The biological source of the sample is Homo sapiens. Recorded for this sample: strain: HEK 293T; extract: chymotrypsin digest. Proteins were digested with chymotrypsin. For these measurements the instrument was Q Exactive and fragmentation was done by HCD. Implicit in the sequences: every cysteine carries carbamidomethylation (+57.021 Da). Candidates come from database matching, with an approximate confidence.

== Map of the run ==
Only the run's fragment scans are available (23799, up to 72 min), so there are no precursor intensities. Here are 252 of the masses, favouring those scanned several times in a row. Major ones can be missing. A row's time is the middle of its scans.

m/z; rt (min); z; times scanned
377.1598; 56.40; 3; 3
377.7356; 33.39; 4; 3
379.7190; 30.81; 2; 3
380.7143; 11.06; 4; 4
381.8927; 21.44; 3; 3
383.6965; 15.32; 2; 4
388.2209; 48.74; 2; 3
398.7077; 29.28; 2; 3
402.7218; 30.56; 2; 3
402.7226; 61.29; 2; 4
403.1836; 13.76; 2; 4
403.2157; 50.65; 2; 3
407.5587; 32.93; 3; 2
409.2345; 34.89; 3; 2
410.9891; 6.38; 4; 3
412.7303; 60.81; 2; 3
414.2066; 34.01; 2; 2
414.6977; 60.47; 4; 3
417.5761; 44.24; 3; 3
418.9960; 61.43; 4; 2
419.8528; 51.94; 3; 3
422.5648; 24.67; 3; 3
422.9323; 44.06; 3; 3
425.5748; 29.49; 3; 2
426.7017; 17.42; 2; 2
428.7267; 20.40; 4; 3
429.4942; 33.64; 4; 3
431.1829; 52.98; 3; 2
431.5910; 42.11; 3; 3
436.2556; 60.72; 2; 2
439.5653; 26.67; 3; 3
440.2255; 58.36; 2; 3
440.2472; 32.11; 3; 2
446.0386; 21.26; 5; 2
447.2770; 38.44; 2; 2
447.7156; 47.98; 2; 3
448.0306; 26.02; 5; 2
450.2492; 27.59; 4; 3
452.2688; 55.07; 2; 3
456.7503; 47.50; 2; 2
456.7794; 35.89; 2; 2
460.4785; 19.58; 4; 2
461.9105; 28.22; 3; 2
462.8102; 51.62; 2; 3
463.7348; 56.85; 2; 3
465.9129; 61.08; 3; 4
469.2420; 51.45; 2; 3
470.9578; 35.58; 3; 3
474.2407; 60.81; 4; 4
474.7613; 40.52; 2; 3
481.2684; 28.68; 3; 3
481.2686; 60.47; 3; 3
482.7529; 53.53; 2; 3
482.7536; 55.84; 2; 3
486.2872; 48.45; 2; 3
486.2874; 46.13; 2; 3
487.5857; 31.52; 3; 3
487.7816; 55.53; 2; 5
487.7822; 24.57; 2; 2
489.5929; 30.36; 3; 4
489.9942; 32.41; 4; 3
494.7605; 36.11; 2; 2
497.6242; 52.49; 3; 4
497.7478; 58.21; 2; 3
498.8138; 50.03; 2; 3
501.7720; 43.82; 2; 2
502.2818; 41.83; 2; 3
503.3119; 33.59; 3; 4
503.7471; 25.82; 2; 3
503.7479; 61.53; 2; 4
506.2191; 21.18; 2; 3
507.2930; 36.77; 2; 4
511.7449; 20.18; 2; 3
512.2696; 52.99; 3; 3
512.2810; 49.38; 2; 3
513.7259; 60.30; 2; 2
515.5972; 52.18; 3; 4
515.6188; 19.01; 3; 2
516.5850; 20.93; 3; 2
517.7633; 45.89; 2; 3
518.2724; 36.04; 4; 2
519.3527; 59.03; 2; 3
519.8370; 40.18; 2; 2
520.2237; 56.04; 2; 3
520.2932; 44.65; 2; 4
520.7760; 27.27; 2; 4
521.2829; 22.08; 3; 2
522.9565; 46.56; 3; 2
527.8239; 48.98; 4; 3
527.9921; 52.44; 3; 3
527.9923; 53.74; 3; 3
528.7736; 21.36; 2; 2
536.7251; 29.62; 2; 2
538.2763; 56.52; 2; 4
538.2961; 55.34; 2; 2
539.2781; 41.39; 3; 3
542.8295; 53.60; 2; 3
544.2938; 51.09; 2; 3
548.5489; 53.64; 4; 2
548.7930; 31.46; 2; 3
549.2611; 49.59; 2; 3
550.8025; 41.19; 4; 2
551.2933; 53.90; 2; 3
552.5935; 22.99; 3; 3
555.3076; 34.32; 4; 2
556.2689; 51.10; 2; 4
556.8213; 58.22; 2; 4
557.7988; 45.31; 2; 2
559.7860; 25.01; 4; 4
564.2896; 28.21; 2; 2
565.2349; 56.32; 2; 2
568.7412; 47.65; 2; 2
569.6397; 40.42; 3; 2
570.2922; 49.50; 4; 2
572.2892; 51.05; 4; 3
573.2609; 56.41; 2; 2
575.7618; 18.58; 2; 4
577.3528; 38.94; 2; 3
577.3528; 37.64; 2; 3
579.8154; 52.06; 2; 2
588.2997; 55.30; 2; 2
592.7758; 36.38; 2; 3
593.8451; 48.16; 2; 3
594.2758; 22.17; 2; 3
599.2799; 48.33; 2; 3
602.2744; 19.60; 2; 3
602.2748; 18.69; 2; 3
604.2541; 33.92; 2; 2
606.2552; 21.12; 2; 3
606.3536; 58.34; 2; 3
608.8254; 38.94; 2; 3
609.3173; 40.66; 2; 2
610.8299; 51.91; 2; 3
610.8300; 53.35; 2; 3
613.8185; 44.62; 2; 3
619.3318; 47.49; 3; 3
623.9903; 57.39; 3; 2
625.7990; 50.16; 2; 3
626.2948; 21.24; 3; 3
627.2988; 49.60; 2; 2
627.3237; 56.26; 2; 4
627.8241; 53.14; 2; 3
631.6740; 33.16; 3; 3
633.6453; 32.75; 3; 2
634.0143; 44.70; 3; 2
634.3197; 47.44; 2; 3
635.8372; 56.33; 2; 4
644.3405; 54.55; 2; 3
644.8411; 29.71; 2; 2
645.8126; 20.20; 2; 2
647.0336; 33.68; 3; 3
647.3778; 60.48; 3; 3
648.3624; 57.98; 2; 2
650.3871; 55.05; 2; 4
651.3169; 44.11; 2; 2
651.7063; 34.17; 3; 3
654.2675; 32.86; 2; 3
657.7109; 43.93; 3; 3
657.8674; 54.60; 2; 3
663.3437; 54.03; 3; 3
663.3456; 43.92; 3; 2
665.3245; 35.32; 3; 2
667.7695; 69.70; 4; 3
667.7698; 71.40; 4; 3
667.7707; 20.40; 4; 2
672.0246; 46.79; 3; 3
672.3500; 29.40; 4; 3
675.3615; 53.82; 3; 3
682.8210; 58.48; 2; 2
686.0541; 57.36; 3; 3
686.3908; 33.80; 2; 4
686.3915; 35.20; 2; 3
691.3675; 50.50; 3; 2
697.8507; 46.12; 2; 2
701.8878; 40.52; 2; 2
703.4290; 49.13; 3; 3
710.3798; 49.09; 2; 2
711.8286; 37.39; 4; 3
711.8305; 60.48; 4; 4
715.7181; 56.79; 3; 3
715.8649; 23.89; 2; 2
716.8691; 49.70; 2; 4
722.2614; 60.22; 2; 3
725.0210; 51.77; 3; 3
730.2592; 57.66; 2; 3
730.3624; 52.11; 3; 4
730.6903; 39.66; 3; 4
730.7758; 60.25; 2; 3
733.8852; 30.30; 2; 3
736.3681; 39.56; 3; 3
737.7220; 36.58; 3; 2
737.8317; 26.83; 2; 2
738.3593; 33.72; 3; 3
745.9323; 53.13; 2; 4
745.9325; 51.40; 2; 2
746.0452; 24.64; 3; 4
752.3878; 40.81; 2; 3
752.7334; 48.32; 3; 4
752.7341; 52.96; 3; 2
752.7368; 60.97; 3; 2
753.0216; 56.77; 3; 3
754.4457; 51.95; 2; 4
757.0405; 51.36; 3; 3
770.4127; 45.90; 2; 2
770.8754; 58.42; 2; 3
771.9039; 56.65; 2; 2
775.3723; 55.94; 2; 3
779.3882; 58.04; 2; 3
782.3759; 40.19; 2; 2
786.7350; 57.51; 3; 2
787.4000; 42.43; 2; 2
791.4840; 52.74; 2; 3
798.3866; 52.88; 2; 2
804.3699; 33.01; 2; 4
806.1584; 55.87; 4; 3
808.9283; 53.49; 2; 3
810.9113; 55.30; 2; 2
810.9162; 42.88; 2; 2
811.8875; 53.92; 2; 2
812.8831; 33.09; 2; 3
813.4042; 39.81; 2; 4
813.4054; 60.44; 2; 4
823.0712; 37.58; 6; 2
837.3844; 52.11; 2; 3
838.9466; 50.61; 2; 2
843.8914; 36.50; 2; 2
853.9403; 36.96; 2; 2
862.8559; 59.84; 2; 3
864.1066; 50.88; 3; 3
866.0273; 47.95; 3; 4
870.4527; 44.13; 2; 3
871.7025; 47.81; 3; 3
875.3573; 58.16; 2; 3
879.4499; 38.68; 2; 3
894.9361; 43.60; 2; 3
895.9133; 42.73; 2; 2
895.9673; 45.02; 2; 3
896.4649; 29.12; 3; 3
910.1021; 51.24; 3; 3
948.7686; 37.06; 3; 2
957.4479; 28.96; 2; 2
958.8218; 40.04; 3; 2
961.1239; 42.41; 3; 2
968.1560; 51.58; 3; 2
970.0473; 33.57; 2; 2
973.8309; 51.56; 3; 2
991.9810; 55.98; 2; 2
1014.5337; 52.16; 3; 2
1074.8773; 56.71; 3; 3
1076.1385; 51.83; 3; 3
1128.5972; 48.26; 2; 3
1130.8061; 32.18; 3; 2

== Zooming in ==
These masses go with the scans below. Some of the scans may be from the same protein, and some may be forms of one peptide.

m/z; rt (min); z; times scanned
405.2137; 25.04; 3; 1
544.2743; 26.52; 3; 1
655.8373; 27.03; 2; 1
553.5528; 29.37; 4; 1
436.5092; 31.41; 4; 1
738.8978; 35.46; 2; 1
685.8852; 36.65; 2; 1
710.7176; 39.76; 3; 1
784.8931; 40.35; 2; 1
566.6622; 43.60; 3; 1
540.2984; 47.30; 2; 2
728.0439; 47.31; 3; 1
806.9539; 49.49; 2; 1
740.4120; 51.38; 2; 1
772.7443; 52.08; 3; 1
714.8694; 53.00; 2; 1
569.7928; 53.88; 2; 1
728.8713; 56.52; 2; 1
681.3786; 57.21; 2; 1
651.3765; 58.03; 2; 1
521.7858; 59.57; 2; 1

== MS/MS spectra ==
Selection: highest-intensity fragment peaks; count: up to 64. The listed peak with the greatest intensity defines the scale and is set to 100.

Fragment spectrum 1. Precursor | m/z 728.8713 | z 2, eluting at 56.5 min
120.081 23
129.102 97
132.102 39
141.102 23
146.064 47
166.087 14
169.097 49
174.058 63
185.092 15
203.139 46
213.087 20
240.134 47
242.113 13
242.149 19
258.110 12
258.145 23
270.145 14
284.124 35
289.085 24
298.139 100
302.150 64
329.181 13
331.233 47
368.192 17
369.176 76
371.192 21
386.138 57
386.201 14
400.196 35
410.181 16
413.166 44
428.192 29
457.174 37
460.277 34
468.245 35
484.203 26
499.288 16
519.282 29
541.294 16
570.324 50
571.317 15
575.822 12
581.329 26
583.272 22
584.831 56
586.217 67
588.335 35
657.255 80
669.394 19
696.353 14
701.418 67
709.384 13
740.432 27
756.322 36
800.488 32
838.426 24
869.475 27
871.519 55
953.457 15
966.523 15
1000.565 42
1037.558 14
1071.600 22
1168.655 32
Peak labels:
y1: 132.102
internal PA-CO: 141.102
a1: 146.064
internal PA: 169.097
b1: 174.058
internal DP-CO: 185.092
y2: 203.139
internal DP: 213.087
internal EK-H2O: 240.134
internal LQ: 242.149
internal QE: 258.110
internal EK: 258.145
internal DPA: 284.124
b2: 289.085
internal PAE: 298.139
internal EKA: 329.181
y3: 331.233
internal QEK-H2O: 368.192
internal PAEA: 369.176
internal LQE: 371.192
b3: 386.138
internal QEK: 386.201
internal DPAE: 413.166
b4: 457.174
y4: 460.277
internal PAEAV: 468.245
internal LQEK: 499.288
y5-H2O: 570.324
y11-H2O^2+: 575.822
internal PAEAVL: 581.329
y11^2+: 584.831
b5: 586.217
y5: 588.335
b6: 657.255
y6: 701.418
b7: 756.322
y7: 800.488
y8: 871.519
y9: 1000.565
y10: 1071.600
y11: 1168.655
Top candidate: (ac)-MDPAEAVLQEKAL, very strong
Protein: F-box/WD repeat-containing protein 1A (BTRC, Q9Y297)

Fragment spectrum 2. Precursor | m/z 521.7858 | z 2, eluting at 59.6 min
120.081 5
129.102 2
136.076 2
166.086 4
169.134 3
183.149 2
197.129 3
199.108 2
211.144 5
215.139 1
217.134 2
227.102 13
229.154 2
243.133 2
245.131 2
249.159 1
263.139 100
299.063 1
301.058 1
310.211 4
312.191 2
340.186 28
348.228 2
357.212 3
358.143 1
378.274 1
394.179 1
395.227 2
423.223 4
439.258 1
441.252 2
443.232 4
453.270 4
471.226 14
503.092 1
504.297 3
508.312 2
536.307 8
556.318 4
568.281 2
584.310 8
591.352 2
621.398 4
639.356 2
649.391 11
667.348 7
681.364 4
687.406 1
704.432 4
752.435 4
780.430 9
Peak labels:
F immonium: 120.081
y1: 166.086
internal PV-CO: 169.134
a2: 183.149
internal PV: 197.129
internal PE-CO: 199.108
b2: 211.144
internal EL-CO: 215.139
internal PE: 227.102
internal EL: 243.133
internal LM: 245.131
y2: 263.139
b3: 310.211
internal PEL: 340.186
y3: 394.179
internal PVPE: 423.223
internal VPEL: 439.258
internal PELM: 471.226
a5: 508.312
b5: 536.307
internal PELMP: 568.281
a6: 621.398
b6: 649.391
internal PVPELM: 667.348
a7: 752.435
b7: 780.430
Top candidate: LPVPELMPF, very strong
Protein: DNA-dependent protein kinase catalytic subunit (PRKDC, P78527)

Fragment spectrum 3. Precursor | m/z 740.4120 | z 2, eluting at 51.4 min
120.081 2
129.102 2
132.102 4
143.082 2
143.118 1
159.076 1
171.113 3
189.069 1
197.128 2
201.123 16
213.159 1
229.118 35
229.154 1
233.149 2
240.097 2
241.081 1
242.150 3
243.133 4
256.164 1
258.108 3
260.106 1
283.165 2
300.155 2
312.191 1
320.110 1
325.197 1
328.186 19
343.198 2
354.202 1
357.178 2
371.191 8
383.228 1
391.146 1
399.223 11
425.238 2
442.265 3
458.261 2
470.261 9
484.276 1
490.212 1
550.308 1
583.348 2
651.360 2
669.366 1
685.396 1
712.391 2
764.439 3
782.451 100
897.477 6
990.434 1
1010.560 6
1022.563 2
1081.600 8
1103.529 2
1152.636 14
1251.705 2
Peak labels:
y1: 132.102
internal AA: 143.082
internal VA-CO: 143.118
internal GT: 159.076
internal VA: 171.113
a2: 201.123
internal LV: 213.159
b2: 229.118
y2: 233.149
internal VAA: 242.150
internal AAL: 256.164
internal ALD: 300.155
internal PRA: 325.197
b3: 328.186
y4-H2O: 343.198
internal AALD: 371.191
b4: 399.223
a5: 442.265
y5: 458.261
b5: 470.261
internal PRAPAG: 550.308
b6: 583.348
y7: 685.396
y8-H2O: 764.439
y8: 782.451
y9: 897.477
y10: 1010.560
b10: 1022.563
y11: 1081.600
y12: 1152.636
y13: 1251.705
Top candidate: DLVAALDPRAPAGTL, very strong
Protein: F-box/WD repeat-containing protein 1A (BTRC, Q9Y297)

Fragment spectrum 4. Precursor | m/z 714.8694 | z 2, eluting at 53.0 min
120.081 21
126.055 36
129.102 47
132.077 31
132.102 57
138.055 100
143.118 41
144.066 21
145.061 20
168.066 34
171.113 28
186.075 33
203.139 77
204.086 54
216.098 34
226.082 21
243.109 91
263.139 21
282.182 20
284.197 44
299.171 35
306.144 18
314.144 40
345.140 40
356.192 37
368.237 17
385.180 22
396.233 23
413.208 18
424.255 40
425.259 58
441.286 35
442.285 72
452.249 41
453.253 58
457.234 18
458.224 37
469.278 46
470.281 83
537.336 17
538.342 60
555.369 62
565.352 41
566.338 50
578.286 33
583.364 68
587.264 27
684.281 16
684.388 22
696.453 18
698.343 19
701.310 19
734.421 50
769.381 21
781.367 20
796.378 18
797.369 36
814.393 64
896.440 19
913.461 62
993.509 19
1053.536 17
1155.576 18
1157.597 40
Peak labels:
y1: 132.102
b2: 145.061
y2: 203.139
b3: 216.098
internal NQA: 314.144
b4: 345.140
internal NQAA: 385.180
b5: 458.224
b6: 587.264
b7-NH3: 684.281
b7: 701.310
b8-H2O: 796.378
b8-NH3: 797.369
b8: 814.393
b9-NH3: 896.440
b9: 913.461
Top candidate: SGAELENLVNQAAL, very strong
Protein: ATP-dependent zinc metalloprotease YME1L1 (YME1L1, Q96TA2)

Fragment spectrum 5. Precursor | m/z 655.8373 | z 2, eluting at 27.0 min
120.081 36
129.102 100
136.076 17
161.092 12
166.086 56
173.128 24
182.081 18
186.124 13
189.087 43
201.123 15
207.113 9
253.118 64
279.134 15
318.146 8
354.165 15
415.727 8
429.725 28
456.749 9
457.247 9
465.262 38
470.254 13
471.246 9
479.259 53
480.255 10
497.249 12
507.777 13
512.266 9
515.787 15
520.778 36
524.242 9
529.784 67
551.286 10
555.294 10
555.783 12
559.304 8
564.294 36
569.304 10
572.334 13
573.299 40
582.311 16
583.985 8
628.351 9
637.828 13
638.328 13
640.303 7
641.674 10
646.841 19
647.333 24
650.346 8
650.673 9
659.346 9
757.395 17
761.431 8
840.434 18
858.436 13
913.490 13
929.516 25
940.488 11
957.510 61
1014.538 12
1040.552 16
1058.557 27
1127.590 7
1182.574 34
Peak labels:
F immonium: 120.081
internal TS-CO: 161.092
y1: 166.086
internal TV-CO: 173.128
b2: 186.124
internal TS: 189.087
internal TV: 201.123
y2: 253.118
y3: 354.165
b8^2+: 429.725
b9-H2O^2+: 470.254
b9^2+: 479.259
b10-H2O^2+: 520.778
b10^2+: 529.784
b11-H2O^2+: 564.294
b11^2+: 573.299
b6: 628.351
b7: 757.395
b8-H2O: 840.434
b8: 858.436
a9: 929.516
b9: 957.510
b10-H2O: 1040.552
b10: 1058.557
y11: 1182.574
Top candidate: KGANRTETVTSF, very strong
Protein: DNA-dependent protein kinase catalytic subunit (PRKDC, P78527)

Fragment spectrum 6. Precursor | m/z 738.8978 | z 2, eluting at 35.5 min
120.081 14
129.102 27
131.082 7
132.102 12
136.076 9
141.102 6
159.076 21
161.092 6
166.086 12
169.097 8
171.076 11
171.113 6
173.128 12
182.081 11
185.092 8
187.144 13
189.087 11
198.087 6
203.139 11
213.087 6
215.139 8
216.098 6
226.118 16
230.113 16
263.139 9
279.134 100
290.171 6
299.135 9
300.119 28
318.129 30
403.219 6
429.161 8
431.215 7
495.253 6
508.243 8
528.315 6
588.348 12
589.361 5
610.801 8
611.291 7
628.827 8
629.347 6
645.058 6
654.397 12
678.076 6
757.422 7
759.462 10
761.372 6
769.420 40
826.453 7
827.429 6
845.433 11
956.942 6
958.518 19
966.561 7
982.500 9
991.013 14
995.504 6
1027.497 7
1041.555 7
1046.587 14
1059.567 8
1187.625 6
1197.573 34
Peak labels:
y1: 132.102
a2: 161.092
b2-H2O: 171.076
b2: 189.087
y2: 203.139
y3: 290.171
b3-H2O: 300.119
b3: 318.129
a4: 403.219
b4: 431.215
b12-H2O^2+: 628.827
b8-H2O: 827.429
b8: 845.433
b9: 958.518
b10-H2O: 1041.555
y10: 1046.587
b10: 1059.567
b11: 1187.625
Top candidate: TSEIGTKQITQSAL, very strong
Protein: DNA-dependent protein kinase catalytic subunit (PRKDC, P78527)

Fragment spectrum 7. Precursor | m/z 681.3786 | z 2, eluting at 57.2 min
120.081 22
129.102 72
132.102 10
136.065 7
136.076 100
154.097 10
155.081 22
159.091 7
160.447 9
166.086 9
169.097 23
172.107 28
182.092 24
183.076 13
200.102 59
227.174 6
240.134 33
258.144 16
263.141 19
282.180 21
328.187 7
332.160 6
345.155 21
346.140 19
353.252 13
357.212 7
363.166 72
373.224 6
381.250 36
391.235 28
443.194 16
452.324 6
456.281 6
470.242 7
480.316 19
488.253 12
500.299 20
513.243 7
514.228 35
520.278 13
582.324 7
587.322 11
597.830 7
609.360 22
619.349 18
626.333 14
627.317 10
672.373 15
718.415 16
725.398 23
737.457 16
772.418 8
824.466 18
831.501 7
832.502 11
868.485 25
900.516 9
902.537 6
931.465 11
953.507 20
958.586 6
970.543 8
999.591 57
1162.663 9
Peak labels:
y1: 132.102
Y immonium: 136.076
internal PA: 169.097
a2: 172.107
b2-H2O: 182.092
b2-NH3: 183.076
b2: 200.102
internal EK-H2O: 240.134
internal EK: 258.144
y2: 263.141
internal PAL: 282.180
internal VVE: 328.187
internal AYP: 332.160
b3-H2O: 345.155
b3-NH3: 346.140
internal VEK: 357.212
b3: 363.166
y3-H2O: 373.224
internal PALV: 381.250
y3: 391.235
b4-NH3: 443.194
internal VVEK: 456.281
internal PALVV: 480.316
internal VEKM: 488.253
y9^2+: 500.299
b5-H2O: 513.243
b5-NH3: 514.228
y4: 520.278
internal PALVVE: 609.360
y5: 619.349
b6-H2O: 626.333
b6-NH3: 627.317
parent-H2O^2+: 672.373
y6: 718.415
b7-H2O: 725.398
b8-H2O: 824.466
y7: 831.501
y8: 902.537
b9-H2O: 953.507
y9: 999.591
y10: 1162.663
Top candidate: QAYPALVVEKML, very strong
Protein: DNA-dependent protein kinase catalytic subunit (PRKDC, P78527)

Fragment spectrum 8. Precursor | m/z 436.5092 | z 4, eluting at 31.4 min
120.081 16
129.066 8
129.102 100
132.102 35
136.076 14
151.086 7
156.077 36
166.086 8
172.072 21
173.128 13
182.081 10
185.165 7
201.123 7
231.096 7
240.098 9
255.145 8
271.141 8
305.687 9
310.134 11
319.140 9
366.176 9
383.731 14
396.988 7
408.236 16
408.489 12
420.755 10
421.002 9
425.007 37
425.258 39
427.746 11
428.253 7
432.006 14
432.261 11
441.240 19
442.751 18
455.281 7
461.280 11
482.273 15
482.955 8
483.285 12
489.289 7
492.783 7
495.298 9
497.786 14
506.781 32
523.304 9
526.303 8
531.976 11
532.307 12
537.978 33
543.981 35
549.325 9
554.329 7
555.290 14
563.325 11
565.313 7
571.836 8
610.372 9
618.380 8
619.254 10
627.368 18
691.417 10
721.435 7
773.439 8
Peak labels: nothing assigned
Top candidate: not identified

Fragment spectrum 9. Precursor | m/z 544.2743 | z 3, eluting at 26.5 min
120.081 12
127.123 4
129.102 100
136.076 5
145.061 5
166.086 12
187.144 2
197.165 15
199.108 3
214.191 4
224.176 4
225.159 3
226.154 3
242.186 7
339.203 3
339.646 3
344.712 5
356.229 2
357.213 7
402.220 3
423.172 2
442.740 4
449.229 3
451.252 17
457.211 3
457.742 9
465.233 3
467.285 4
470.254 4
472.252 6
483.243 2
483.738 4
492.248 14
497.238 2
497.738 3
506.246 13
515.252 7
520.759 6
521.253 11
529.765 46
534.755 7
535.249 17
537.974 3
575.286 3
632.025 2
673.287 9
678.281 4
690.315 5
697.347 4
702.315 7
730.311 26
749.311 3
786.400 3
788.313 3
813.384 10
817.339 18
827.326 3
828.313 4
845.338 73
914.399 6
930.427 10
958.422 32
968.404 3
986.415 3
Peak labels:
F immonium: 120.081
y1: 166.086
b4-NH3: 472.252
b12^2+: 697.347
y7: 817.339
y8: 914.399
Top candidate: MKTKNIPEAHQDAF picked at isotope +1, weak
Protein: ATP-dependent zinc metalloprotease YME1L1 (YME1L1, Q96TA2), if the peptide is right

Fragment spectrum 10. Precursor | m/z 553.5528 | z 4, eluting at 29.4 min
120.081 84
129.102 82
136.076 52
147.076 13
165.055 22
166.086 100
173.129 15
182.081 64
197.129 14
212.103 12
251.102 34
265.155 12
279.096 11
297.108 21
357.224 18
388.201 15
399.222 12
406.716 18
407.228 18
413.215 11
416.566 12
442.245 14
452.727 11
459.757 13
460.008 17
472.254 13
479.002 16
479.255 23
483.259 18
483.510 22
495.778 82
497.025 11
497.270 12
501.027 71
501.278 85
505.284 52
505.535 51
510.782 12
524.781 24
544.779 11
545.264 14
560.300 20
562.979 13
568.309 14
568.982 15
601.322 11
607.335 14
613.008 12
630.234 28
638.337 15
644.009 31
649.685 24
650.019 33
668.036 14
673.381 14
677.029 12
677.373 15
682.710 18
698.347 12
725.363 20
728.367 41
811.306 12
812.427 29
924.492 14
Peak labels:
F immonium: 120.081
y1: 166.086
y2: 265.155
b3: 357.224
b7^2+: 406.716
b11^3+: 416.566
b9^2+: 524.781
b10^2+: 560.300
b15^3+: 568.982
b17^3+: 649.685
b17^3+ isotope: 650.019
b18^3+: 682.710
b7: 812.427
Top candidate: SRLPKDDVHAKESKINQVF, strong
Protein: DNA-dependent protein kinase catalytic subunit (PRKDC, P78527)

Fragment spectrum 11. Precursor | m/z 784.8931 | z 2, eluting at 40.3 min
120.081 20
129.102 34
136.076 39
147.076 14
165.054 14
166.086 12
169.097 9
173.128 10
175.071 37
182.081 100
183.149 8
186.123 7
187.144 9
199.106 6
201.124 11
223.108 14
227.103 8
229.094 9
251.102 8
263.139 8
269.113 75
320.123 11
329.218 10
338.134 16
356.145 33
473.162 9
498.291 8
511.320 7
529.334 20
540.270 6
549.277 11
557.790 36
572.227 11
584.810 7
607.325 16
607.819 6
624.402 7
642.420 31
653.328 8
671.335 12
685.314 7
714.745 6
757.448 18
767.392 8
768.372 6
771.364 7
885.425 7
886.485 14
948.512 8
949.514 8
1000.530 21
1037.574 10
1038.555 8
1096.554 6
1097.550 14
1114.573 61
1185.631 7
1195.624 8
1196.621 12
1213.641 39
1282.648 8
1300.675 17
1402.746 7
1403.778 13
Peak labels:
Y immonium: 136.076
internal SS-CO: 147.076
internal TV-CO: 173.128
internal SS: 175.071
y1: 182.081
internal TV: 201.124
internal NN: 229.094
y2-H2O: 251.102
y2: 269.113
b3: 329.218
y3-H2O: 338.134
y3: 356.145
internal DENN: 473.162
b5-H2O: 511.320
b5: 529.334
b10-NH3^2+: 549.277
b10^2+: 557.790
b11^2+: 607.325
b6-H2O: 624.402
b6: 642.420
b7: 757.448
b8: 886.485
b9: 1000.530
b10-H2O: 1096.554
b10-NH3: 1097.550
b10: 1114.573
b11-H2O: 1195.624
b11-NH3: 1196.621
b11: 1213.641
b12: 1300.675
Top candidate: KTVSLLDENNVSSY, very strong
Protein: DNA-dependent protein kinase catalytic subunit (PRKDC, P78527)

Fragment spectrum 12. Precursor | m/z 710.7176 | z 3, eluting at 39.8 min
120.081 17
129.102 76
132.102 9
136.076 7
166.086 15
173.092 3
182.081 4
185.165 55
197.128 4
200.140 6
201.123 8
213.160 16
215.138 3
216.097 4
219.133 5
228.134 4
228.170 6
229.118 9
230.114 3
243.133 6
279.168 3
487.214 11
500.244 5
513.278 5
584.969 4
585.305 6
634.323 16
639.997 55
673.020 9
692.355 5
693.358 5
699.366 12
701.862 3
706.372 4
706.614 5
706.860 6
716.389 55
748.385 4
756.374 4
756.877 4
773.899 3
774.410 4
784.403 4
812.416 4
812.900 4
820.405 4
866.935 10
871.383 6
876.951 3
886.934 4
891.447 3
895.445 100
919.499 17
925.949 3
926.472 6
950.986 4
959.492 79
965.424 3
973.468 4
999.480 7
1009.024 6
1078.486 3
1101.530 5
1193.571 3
Peak labels:
F immonium: 120.081
y1: 166.086
a2: 185.165
internal DL-CO: 201.123
b2: 213.160
internal VK: 228.170
internal DL: 229.118
y2: 279.168
internal DLRQ: 513.278
y16^3+: 639.997
y17^3+: 673.020
b7: 699.366
y11^2+: 716.389
y12^2+: 773.899
y6-NH3: 774.410
y14^2+: 866.935
y15-NH3^2+: 886.934
y15^2+: 895.445
y7: 919.499
y16-NH3^2+: 950.986
y16^2+: 959.492
y17^2+: 1009.024
Top candidate: LVKGGEDLRQDQRVEQLF, very strong
Protein: DNA-dependent protein kinase catalytic subunit (PRKDC, P78527)

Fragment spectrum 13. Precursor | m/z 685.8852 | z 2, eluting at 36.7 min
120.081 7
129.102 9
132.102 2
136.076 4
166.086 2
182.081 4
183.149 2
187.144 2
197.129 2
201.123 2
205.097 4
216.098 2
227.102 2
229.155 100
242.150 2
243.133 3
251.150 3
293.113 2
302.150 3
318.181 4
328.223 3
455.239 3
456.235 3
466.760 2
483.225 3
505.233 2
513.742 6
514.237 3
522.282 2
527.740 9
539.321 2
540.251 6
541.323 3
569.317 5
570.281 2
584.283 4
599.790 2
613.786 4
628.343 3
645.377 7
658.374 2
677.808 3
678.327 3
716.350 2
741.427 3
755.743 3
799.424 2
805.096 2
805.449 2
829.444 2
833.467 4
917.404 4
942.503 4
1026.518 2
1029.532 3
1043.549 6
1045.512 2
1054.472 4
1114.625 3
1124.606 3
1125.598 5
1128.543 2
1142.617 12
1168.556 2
Peak labels:
y1: 132.102
internal VP: 197.129
b2: 201.123
internal SQ: 216.098
y2: 229.155
y3: 328.223
b10^2+: 522.282
b6: 628.343
b7: 741.427
b10-NH3: 1026.518
b10: 1043.549
a11: 1114.625
b11-H2O: 1124.606
b11-NH3: 1125.598
b11: 1142.617
Top candidate: ISKQGNLSSQVPL, very strong
Protein: DNA-dependent protein kinase catalytic subunit (PRKDC, P78527)

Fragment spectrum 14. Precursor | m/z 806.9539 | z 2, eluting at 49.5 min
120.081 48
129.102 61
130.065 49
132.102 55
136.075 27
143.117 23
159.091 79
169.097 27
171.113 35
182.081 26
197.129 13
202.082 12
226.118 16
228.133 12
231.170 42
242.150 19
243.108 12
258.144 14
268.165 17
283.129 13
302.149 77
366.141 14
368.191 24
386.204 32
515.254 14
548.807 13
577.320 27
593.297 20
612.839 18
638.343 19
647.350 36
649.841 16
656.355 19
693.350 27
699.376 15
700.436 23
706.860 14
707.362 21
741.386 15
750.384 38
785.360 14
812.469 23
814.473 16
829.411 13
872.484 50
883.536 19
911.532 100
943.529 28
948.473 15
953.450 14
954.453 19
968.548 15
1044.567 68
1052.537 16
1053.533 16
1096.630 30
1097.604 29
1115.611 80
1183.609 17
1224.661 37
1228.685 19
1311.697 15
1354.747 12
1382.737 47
Peak labels:
y1: 132.102
a2: 143.117
b2: 171.113
y2: 231.170
b3: 242.150
internal GQG: 243.108
internal SAV: 258.144
b11^2+: 548.807
b12^2+: 577.320
b13^2+: 612.839
b14-H2O^2+: 647.350
b14^2+: 656.355
b7: 699.376
b8: 812.469
a9: 883.536
b9: 911.532
b10: 968.548
b13: 1224.661
b14: 1311.697
y14-NH3: 1354.747
b15: 1382.737
Top candidate: GLATAERLVGQGASAVL, very strong
Protein: 3-hydroxyacyl-CoA dehydrogenase type-2 (HSD17B10, Q99714)

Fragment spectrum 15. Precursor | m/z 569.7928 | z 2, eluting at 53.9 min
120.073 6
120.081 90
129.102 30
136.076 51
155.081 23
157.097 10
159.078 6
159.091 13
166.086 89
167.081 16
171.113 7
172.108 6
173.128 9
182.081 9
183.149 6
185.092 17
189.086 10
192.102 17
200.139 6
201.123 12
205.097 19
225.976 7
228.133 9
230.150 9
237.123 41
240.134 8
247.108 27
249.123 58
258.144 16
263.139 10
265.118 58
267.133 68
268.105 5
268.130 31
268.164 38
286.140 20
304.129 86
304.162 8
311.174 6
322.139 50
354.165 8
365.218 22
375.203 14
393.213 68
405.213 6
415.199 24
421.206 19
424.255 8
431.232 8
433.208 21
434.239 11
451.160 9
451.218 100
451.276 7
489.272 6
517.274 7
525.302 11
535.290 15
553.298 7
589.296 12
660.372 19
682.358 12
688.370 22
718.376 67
Peak labels:
F immonium: 120.081
internal GV-CO: 129.102
Y immonium: 136.076
internal PG: 155.081
internal GV: 157.097
internal TG: 159.078
y1: 166.086
internal PS-H2O: 167.081
internal GL: 171.113
internal PS: 185.092
internal ST: 189.086
a2: 237.123
internal TGV-H2O: 240.134
b2-H2O: 247.108
y2-H2O: 249.123
internal TGV: 258.144
b2: 265.118
y2: 267.133
internal PST-H2O: 268.130
internal PGL: 268.164
internal PST: 286.140
b3-H2O: 304.129
b3: 322.139
y3: 354.165
internal PGLP: 365.218
a4: 393.213
b4: 421.206
y4-H2O: 433.208
y4: 451.218
internal PGLPST: 553.298
a7: 660.372
b7: 688.370
y7: 718.376
Top candidate: YTGVPGLPSTF, very strong
Protein: Ubiquitin-associated protein 2-like (UBAP2L, Q14157)

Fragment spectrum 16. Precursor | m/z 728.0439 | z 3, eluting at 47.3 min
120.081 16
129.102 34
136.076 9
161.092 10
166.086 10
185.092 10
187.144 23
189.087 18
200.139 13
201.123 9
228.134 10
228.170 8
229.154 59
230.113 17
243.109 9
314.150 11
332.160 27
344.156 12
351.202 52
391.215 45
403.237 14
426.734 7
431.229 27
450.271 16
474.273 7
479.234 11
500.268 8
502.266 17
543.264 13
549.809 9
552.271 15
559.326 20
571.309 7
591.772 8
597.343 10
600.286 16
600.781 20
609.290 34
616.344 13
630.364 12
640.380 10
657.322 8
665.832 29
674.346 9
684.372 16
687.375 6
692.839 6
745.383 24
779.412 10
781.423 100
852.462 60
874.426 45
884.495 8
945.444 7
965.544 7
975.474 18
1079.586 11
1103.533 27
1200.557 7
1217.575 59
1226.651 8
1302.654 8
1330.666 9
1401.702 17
Peak labels:
F immonium: 120.081
a2: 161.092
y1: 166.086
internal PS: 185.092
b2: 189.087
internal NI-CO: 200.139
internal NI: 228.134
internal VK: 228.170
internal TQ: 230.113
internal QN: 243.109
internal PSF-H2O: 314.150
internal PSF: 332.160
internal TQN: 344.156
y3: 351.202
y7^2+: 391.215
y8^2+: 426.734
internal PSFV: 431.229
y4: 450.271
y9-H2O^2+: 474.273
b9-H2O^2+: 479.234
b10-H2O^2+: 543.264
b10^2+: 552.271
internal PSFVK: 559.326
y5: 597.343
b11-H2O^2+: 600.286
b11-NH3^2+: 600.781
b11^2+: 609.290
internal PSFVKG: 616.344
b6-NH3: 657.322
b12^2+: 665.832
b6: 674.346
y6: 684.372
b13-NH3^2+: 692.839
b7: 745.383
y7: 781.423
y8: 852.462
b8: 874.426
y9: 965.544
b9: 975.474
y10: 1079.586
b10: 1103.533
b11-NH3: 1200.557
b11: 1217.575
b12: 1330.666
b13: 1401.702
Top candidate: STSERLAETQNIAPSFVKGF, very strong
Protein: ATP-dependent zinc metalloprotease YME1L1 (YME1L1, Q96TA2)

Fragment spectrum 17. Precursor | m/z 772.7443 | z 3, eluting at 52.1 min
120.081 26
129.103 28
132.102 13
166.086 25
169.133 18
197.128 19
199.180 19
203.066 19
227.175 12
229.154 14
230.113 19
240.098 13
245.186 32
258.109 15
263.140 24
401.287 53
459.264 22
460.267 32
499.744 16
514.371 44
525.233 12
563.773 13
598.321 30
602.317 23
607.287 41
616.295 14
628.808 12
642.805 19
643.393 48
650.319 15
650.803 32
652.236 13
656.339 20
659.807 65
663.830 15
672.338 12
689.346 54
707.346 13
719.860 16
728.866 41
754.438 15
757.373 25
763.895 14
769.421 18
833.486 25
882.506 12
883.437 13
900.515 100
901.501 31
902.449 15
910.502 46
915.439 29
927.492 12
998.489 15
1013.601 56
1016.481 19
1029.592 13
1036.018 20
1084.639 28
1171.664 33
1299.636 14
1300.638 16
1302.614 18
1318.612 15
Peak labels:
y1: 132.102
b2: 203.066
y2-H2O: 227.175
internal TQ: 230.113
internal EQ-H2O: 240.098
y2: 245.186
internal EQ: 258.109
y3: 401.287
b10-H2O^2+: 499.744
y4: 514.371
b11-H2O^2+: 563.773
b6: 602.317
b12-H2O^2+: 607.287
b12^2+: 616.295
b13-H2O^2+: 642.805
b7: 689.346
y6-NH3: 754.438
y7-H2O: 882.506
y7: 900.515
b9: 915.439
b10-H2O: 998.489
y8: 1013.601
b10: 1016.481
b19^2+: 1036.018
y9: 1084.639
y10: 1171.664
b13: 1302.614
Top candidate: SDTGKLSPETQSAIEQEIRIL picked at isotope +1, very strong
Protein: ATP-dependent zinc metalloprotease YME1L1 (YME1L1, Q96TA2)

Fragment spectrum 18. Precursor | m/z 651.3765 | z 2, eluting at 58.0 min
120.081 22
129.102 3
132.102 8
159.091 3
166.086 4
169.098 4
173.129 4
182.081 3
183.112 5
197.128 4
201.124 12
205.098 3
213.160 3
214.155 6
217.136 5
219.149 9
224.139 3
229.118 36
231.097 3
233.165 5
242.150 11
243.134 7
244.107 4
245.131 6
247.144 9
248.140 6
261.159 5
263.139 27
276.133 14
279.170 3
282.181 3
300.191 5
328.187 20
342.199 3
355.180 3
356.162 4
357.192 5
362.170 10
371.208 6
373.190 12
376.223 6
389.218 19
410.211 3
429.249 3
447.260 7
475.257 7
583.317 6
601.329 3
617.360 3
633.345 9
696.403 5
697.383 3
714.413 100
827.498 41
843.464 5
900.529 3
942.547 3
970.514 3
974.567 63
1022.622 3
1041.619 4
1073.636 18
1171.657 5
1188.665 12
Peak labels:
F immonium: 120.081
y1: 132.102
a2: 201.124
internal VF-CO: 219.149
b2: 229.118
internal TE: 231.097
internal FL-CO: 233.165
y2-H2O: 243.134
internal VF: 247.144
internal FL: 261.159
a3: 300.191
b3: 328.187
internal DVF: 362.170
a4: 447.260
b4: 475.257
internal PRVTE: 583.317
y5: 617.360
y6-H2O: 696.403
y6-NH3: 697.383
y6: 714.413
y7: 827.498
y8: 974.567
b9: 1041.619
y9: 1073.636
y10: 1188.665
Top candidate: LDVFLPRVTEL, very strong
Protein: DNA-dependent protein kinase catalytic subunit (PRKDC, P78527)

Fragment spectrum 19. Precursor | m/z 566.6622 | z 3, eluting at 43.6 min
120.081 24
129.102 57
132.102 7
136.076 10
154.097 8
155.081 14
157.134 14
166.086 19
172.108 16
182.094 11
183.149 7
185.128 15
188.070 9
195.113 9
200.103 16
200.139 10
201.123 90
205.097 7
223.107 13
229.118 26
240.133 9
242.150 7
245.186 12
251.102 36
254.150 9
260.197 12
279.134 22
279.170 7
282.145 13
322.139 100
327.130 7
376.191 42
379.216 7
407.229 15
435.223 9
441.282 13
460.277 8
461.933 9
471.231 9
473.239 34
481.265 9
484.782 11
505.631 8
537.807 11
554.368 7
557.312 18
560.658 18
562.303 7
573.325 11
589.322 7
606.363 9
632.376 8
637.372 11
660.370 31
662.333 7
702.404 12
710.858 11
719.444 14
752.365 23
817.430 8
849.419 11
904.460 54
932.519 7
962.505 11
Peak labels:
F immonium: 120.081
y1: 166.086
a2: 172.108
b2-H2O: 182.094
b2: 200.103
internal AVA: 242.150
y2: 279.170
b3-NH3: 282.145
y3: 407.229
internal IAKQ: 441.282
internal AQRD: 471.231
b9-H2O^2+: 481.265
b10-H2O^2+: 537.807
parent-H2O^3+: 560.658
b11-H2O^2+: 573.325
y5: 606.363
b12-H2O^2+: 637.372
y6: 719.444
b7-NH3: 752.365
b8-NH3: 849.419
b9-NH3: 962.505
Top candidate: QAVAQRDPIIAKQLF, strong
Protein: DNA-dependent protein kinase catalytic subunit (PRKDC, P78527)

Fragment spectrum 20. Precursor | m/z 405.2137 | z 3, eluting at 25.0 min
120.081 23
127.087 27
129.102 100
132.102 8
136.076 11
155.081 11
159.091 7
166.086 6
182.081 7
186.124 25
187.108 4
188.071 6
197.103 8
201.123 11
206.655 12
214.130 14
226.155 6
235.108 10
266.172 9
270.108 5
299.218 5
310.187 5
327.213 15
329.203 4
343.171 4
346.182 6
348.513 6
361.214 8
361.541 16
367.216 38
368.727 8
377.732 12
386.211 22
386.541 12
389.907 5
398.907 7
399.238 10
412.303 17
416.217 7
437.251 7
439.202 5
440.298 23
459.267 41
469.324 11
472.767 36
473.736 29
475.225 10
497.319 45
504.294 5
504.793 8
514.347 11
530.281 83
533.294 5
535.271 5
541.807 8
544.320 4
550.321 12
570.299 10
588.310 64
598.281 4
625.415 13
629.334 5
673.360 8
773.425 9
Peak labels:
a2: 127.087
y1: 132.102
b2: 155.081
y4^2+: 266.172
b3: 270.108
y7^2+: 437.251
y8^2+: 472.767
y9^2+: 530.281
y10-NH3^2+: 570.299
y5-NH3: 629.334
Top candidate: GPDAQVDRSRL, very strong
Protein: DNA-dependent protein kinase catalytic subunit (PRKDC, P78527)

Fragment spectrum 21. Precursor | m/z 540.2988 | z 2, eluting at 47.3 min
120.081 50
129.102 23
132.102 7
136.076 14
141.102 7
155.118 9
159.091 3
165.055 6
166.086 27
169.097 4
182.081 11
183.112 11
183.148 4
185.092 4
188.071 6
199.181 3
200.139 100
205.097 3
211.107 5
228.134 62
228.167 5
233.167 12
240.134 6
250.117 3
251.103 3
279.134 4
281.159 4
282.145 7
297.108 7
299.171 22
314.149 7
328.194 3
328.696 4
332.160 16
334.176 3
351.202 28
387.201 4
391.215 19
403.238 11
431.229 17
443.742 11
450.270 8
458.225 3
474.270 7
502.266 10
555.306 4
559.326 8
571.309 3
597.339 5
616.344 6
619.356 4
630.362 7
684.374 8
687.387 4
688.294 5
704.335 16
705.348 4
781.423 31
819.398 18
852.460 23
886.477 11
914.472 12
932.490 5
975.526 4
Compared with scan 16, the neutral mass is about 1102.53 Da lighter. Shared peaks include scan 16's y1, y3, y4, y5, y6, y7, y7^2+ and y8. Shifted by that mass: scan 16's b12 to 228.134 (b2 here), b13 to 299.171 (b3 here).
Peak labels:
F immonium: 120.081
internal AP-CO: 141.102
y1: 166.086
internal AP: 169.097
internal PS: 185.092
a2: 200.139
y2-H2O: 205.097
b2-NH3: 211.107
b2: 228.134
b3-H2O: 281.159
b3-NH3: 282.145
b3: 299.171
internal PSF-H2O: 314.149
internal PSF: 332.160
y3-NH3: 334.176
y3: 351.202
y7^2+: 391.215
internal PSFV: 431.229
y4: 450.270
y9-H2O^2+: 474.270
internal PSFVK: 559.326
y5: 597.339
internal PSFVKG: 616.344
y6: 684.374
y7: 781.423
y8: 852.460
Top candidate: NIAPSFVKGF, very strong
Protein: ATP-dependent zinc metalloprotease YME1L1 (YME1L1, Q96TA2)

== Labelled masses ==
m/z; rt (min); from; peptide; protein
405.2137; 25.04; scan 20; GPDAQVDRSRL; PRKDC
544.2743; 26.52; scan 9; MKTKNIPEAHQDAF picked at isotope +1 (uncertain); YME1L1, if the peptide is right
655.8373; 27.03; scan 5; KGANRTETVTSF; PRKDC
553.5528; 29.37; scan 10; SRLPKDDVHAKESKINQVF; PRKDC
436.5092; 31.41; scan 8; no label; -
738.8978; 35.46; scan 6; TSEIGTKQITQSAL; PRKDC
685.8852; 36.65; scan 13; ISKQGNLSSQVPL; PRKDC
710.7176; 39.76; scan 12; LVKGGEDLRQDQRVEQLF; PRKDC
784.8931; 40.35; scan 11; KTVSLLDENNVSSY; PRKDC
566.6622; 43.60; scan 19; QAVAQRDPIIAKQLF; PRKDC
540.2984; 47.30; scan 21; NIAPSFVKGF; YME1L1
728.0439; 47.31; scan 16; STSERLAETQNIAPSFVKGF; YME1L1
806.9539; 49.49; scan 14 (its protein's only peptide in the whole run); GLATAERLVGQGASAVL; HSD17B10 (rests on one peptide)
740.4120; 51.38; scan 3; DLVAALDPRAPAGTL; BTRC
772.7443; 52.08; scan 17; SDTGKLSPETQSAIEQEIRIL picked at isotope +1; YME1L1
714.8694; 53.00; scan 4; SGAELENLVNQAAL; YME1L1
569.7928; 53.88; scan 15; YTGVPGLPSTF; UBAP2L
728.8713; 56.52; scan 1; (ac)-MDPAEAVLQEKAL; BTRC
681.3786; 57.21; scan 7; QAYPALVVEKML; PRKDC
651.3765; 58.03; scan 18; LDVFLPRVTEL; PRKDC
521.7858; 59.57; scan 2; LPVPELMPF; PRKDC

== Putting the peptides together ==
- Scans 1 and 3: 2 peptides of F-box/WD repeat-containing protein 1A (BTRC, Q9Y297). These scans cover residues 1-13 and 532-546 of its 605 residues.
- Scans 2, 5, 6, 7, 10, 11, 12, 13, 18, 19 and 20: 11 peptides of DNA-dependent protein kinase catalytic subunit (PRKDC, P78527). These scans cover residues 907-917, 1438-1448, 1882-1900, 2795-2809, 2944-2957, 3145-3157, 3302-3315, 3440-3451, 3751-3768, 3860-3871 and 3953-3961 of its 4128 residues.
- Scans 4, 16, 17 and 21: 4 peptides of ATP-dependent zinc metalloprotease YME1L1 (YME1L1, Q96TA2). These scans cover residues 220-239, 542-555 and 704-724 of its 773 residues. Scan 9 may belong here too.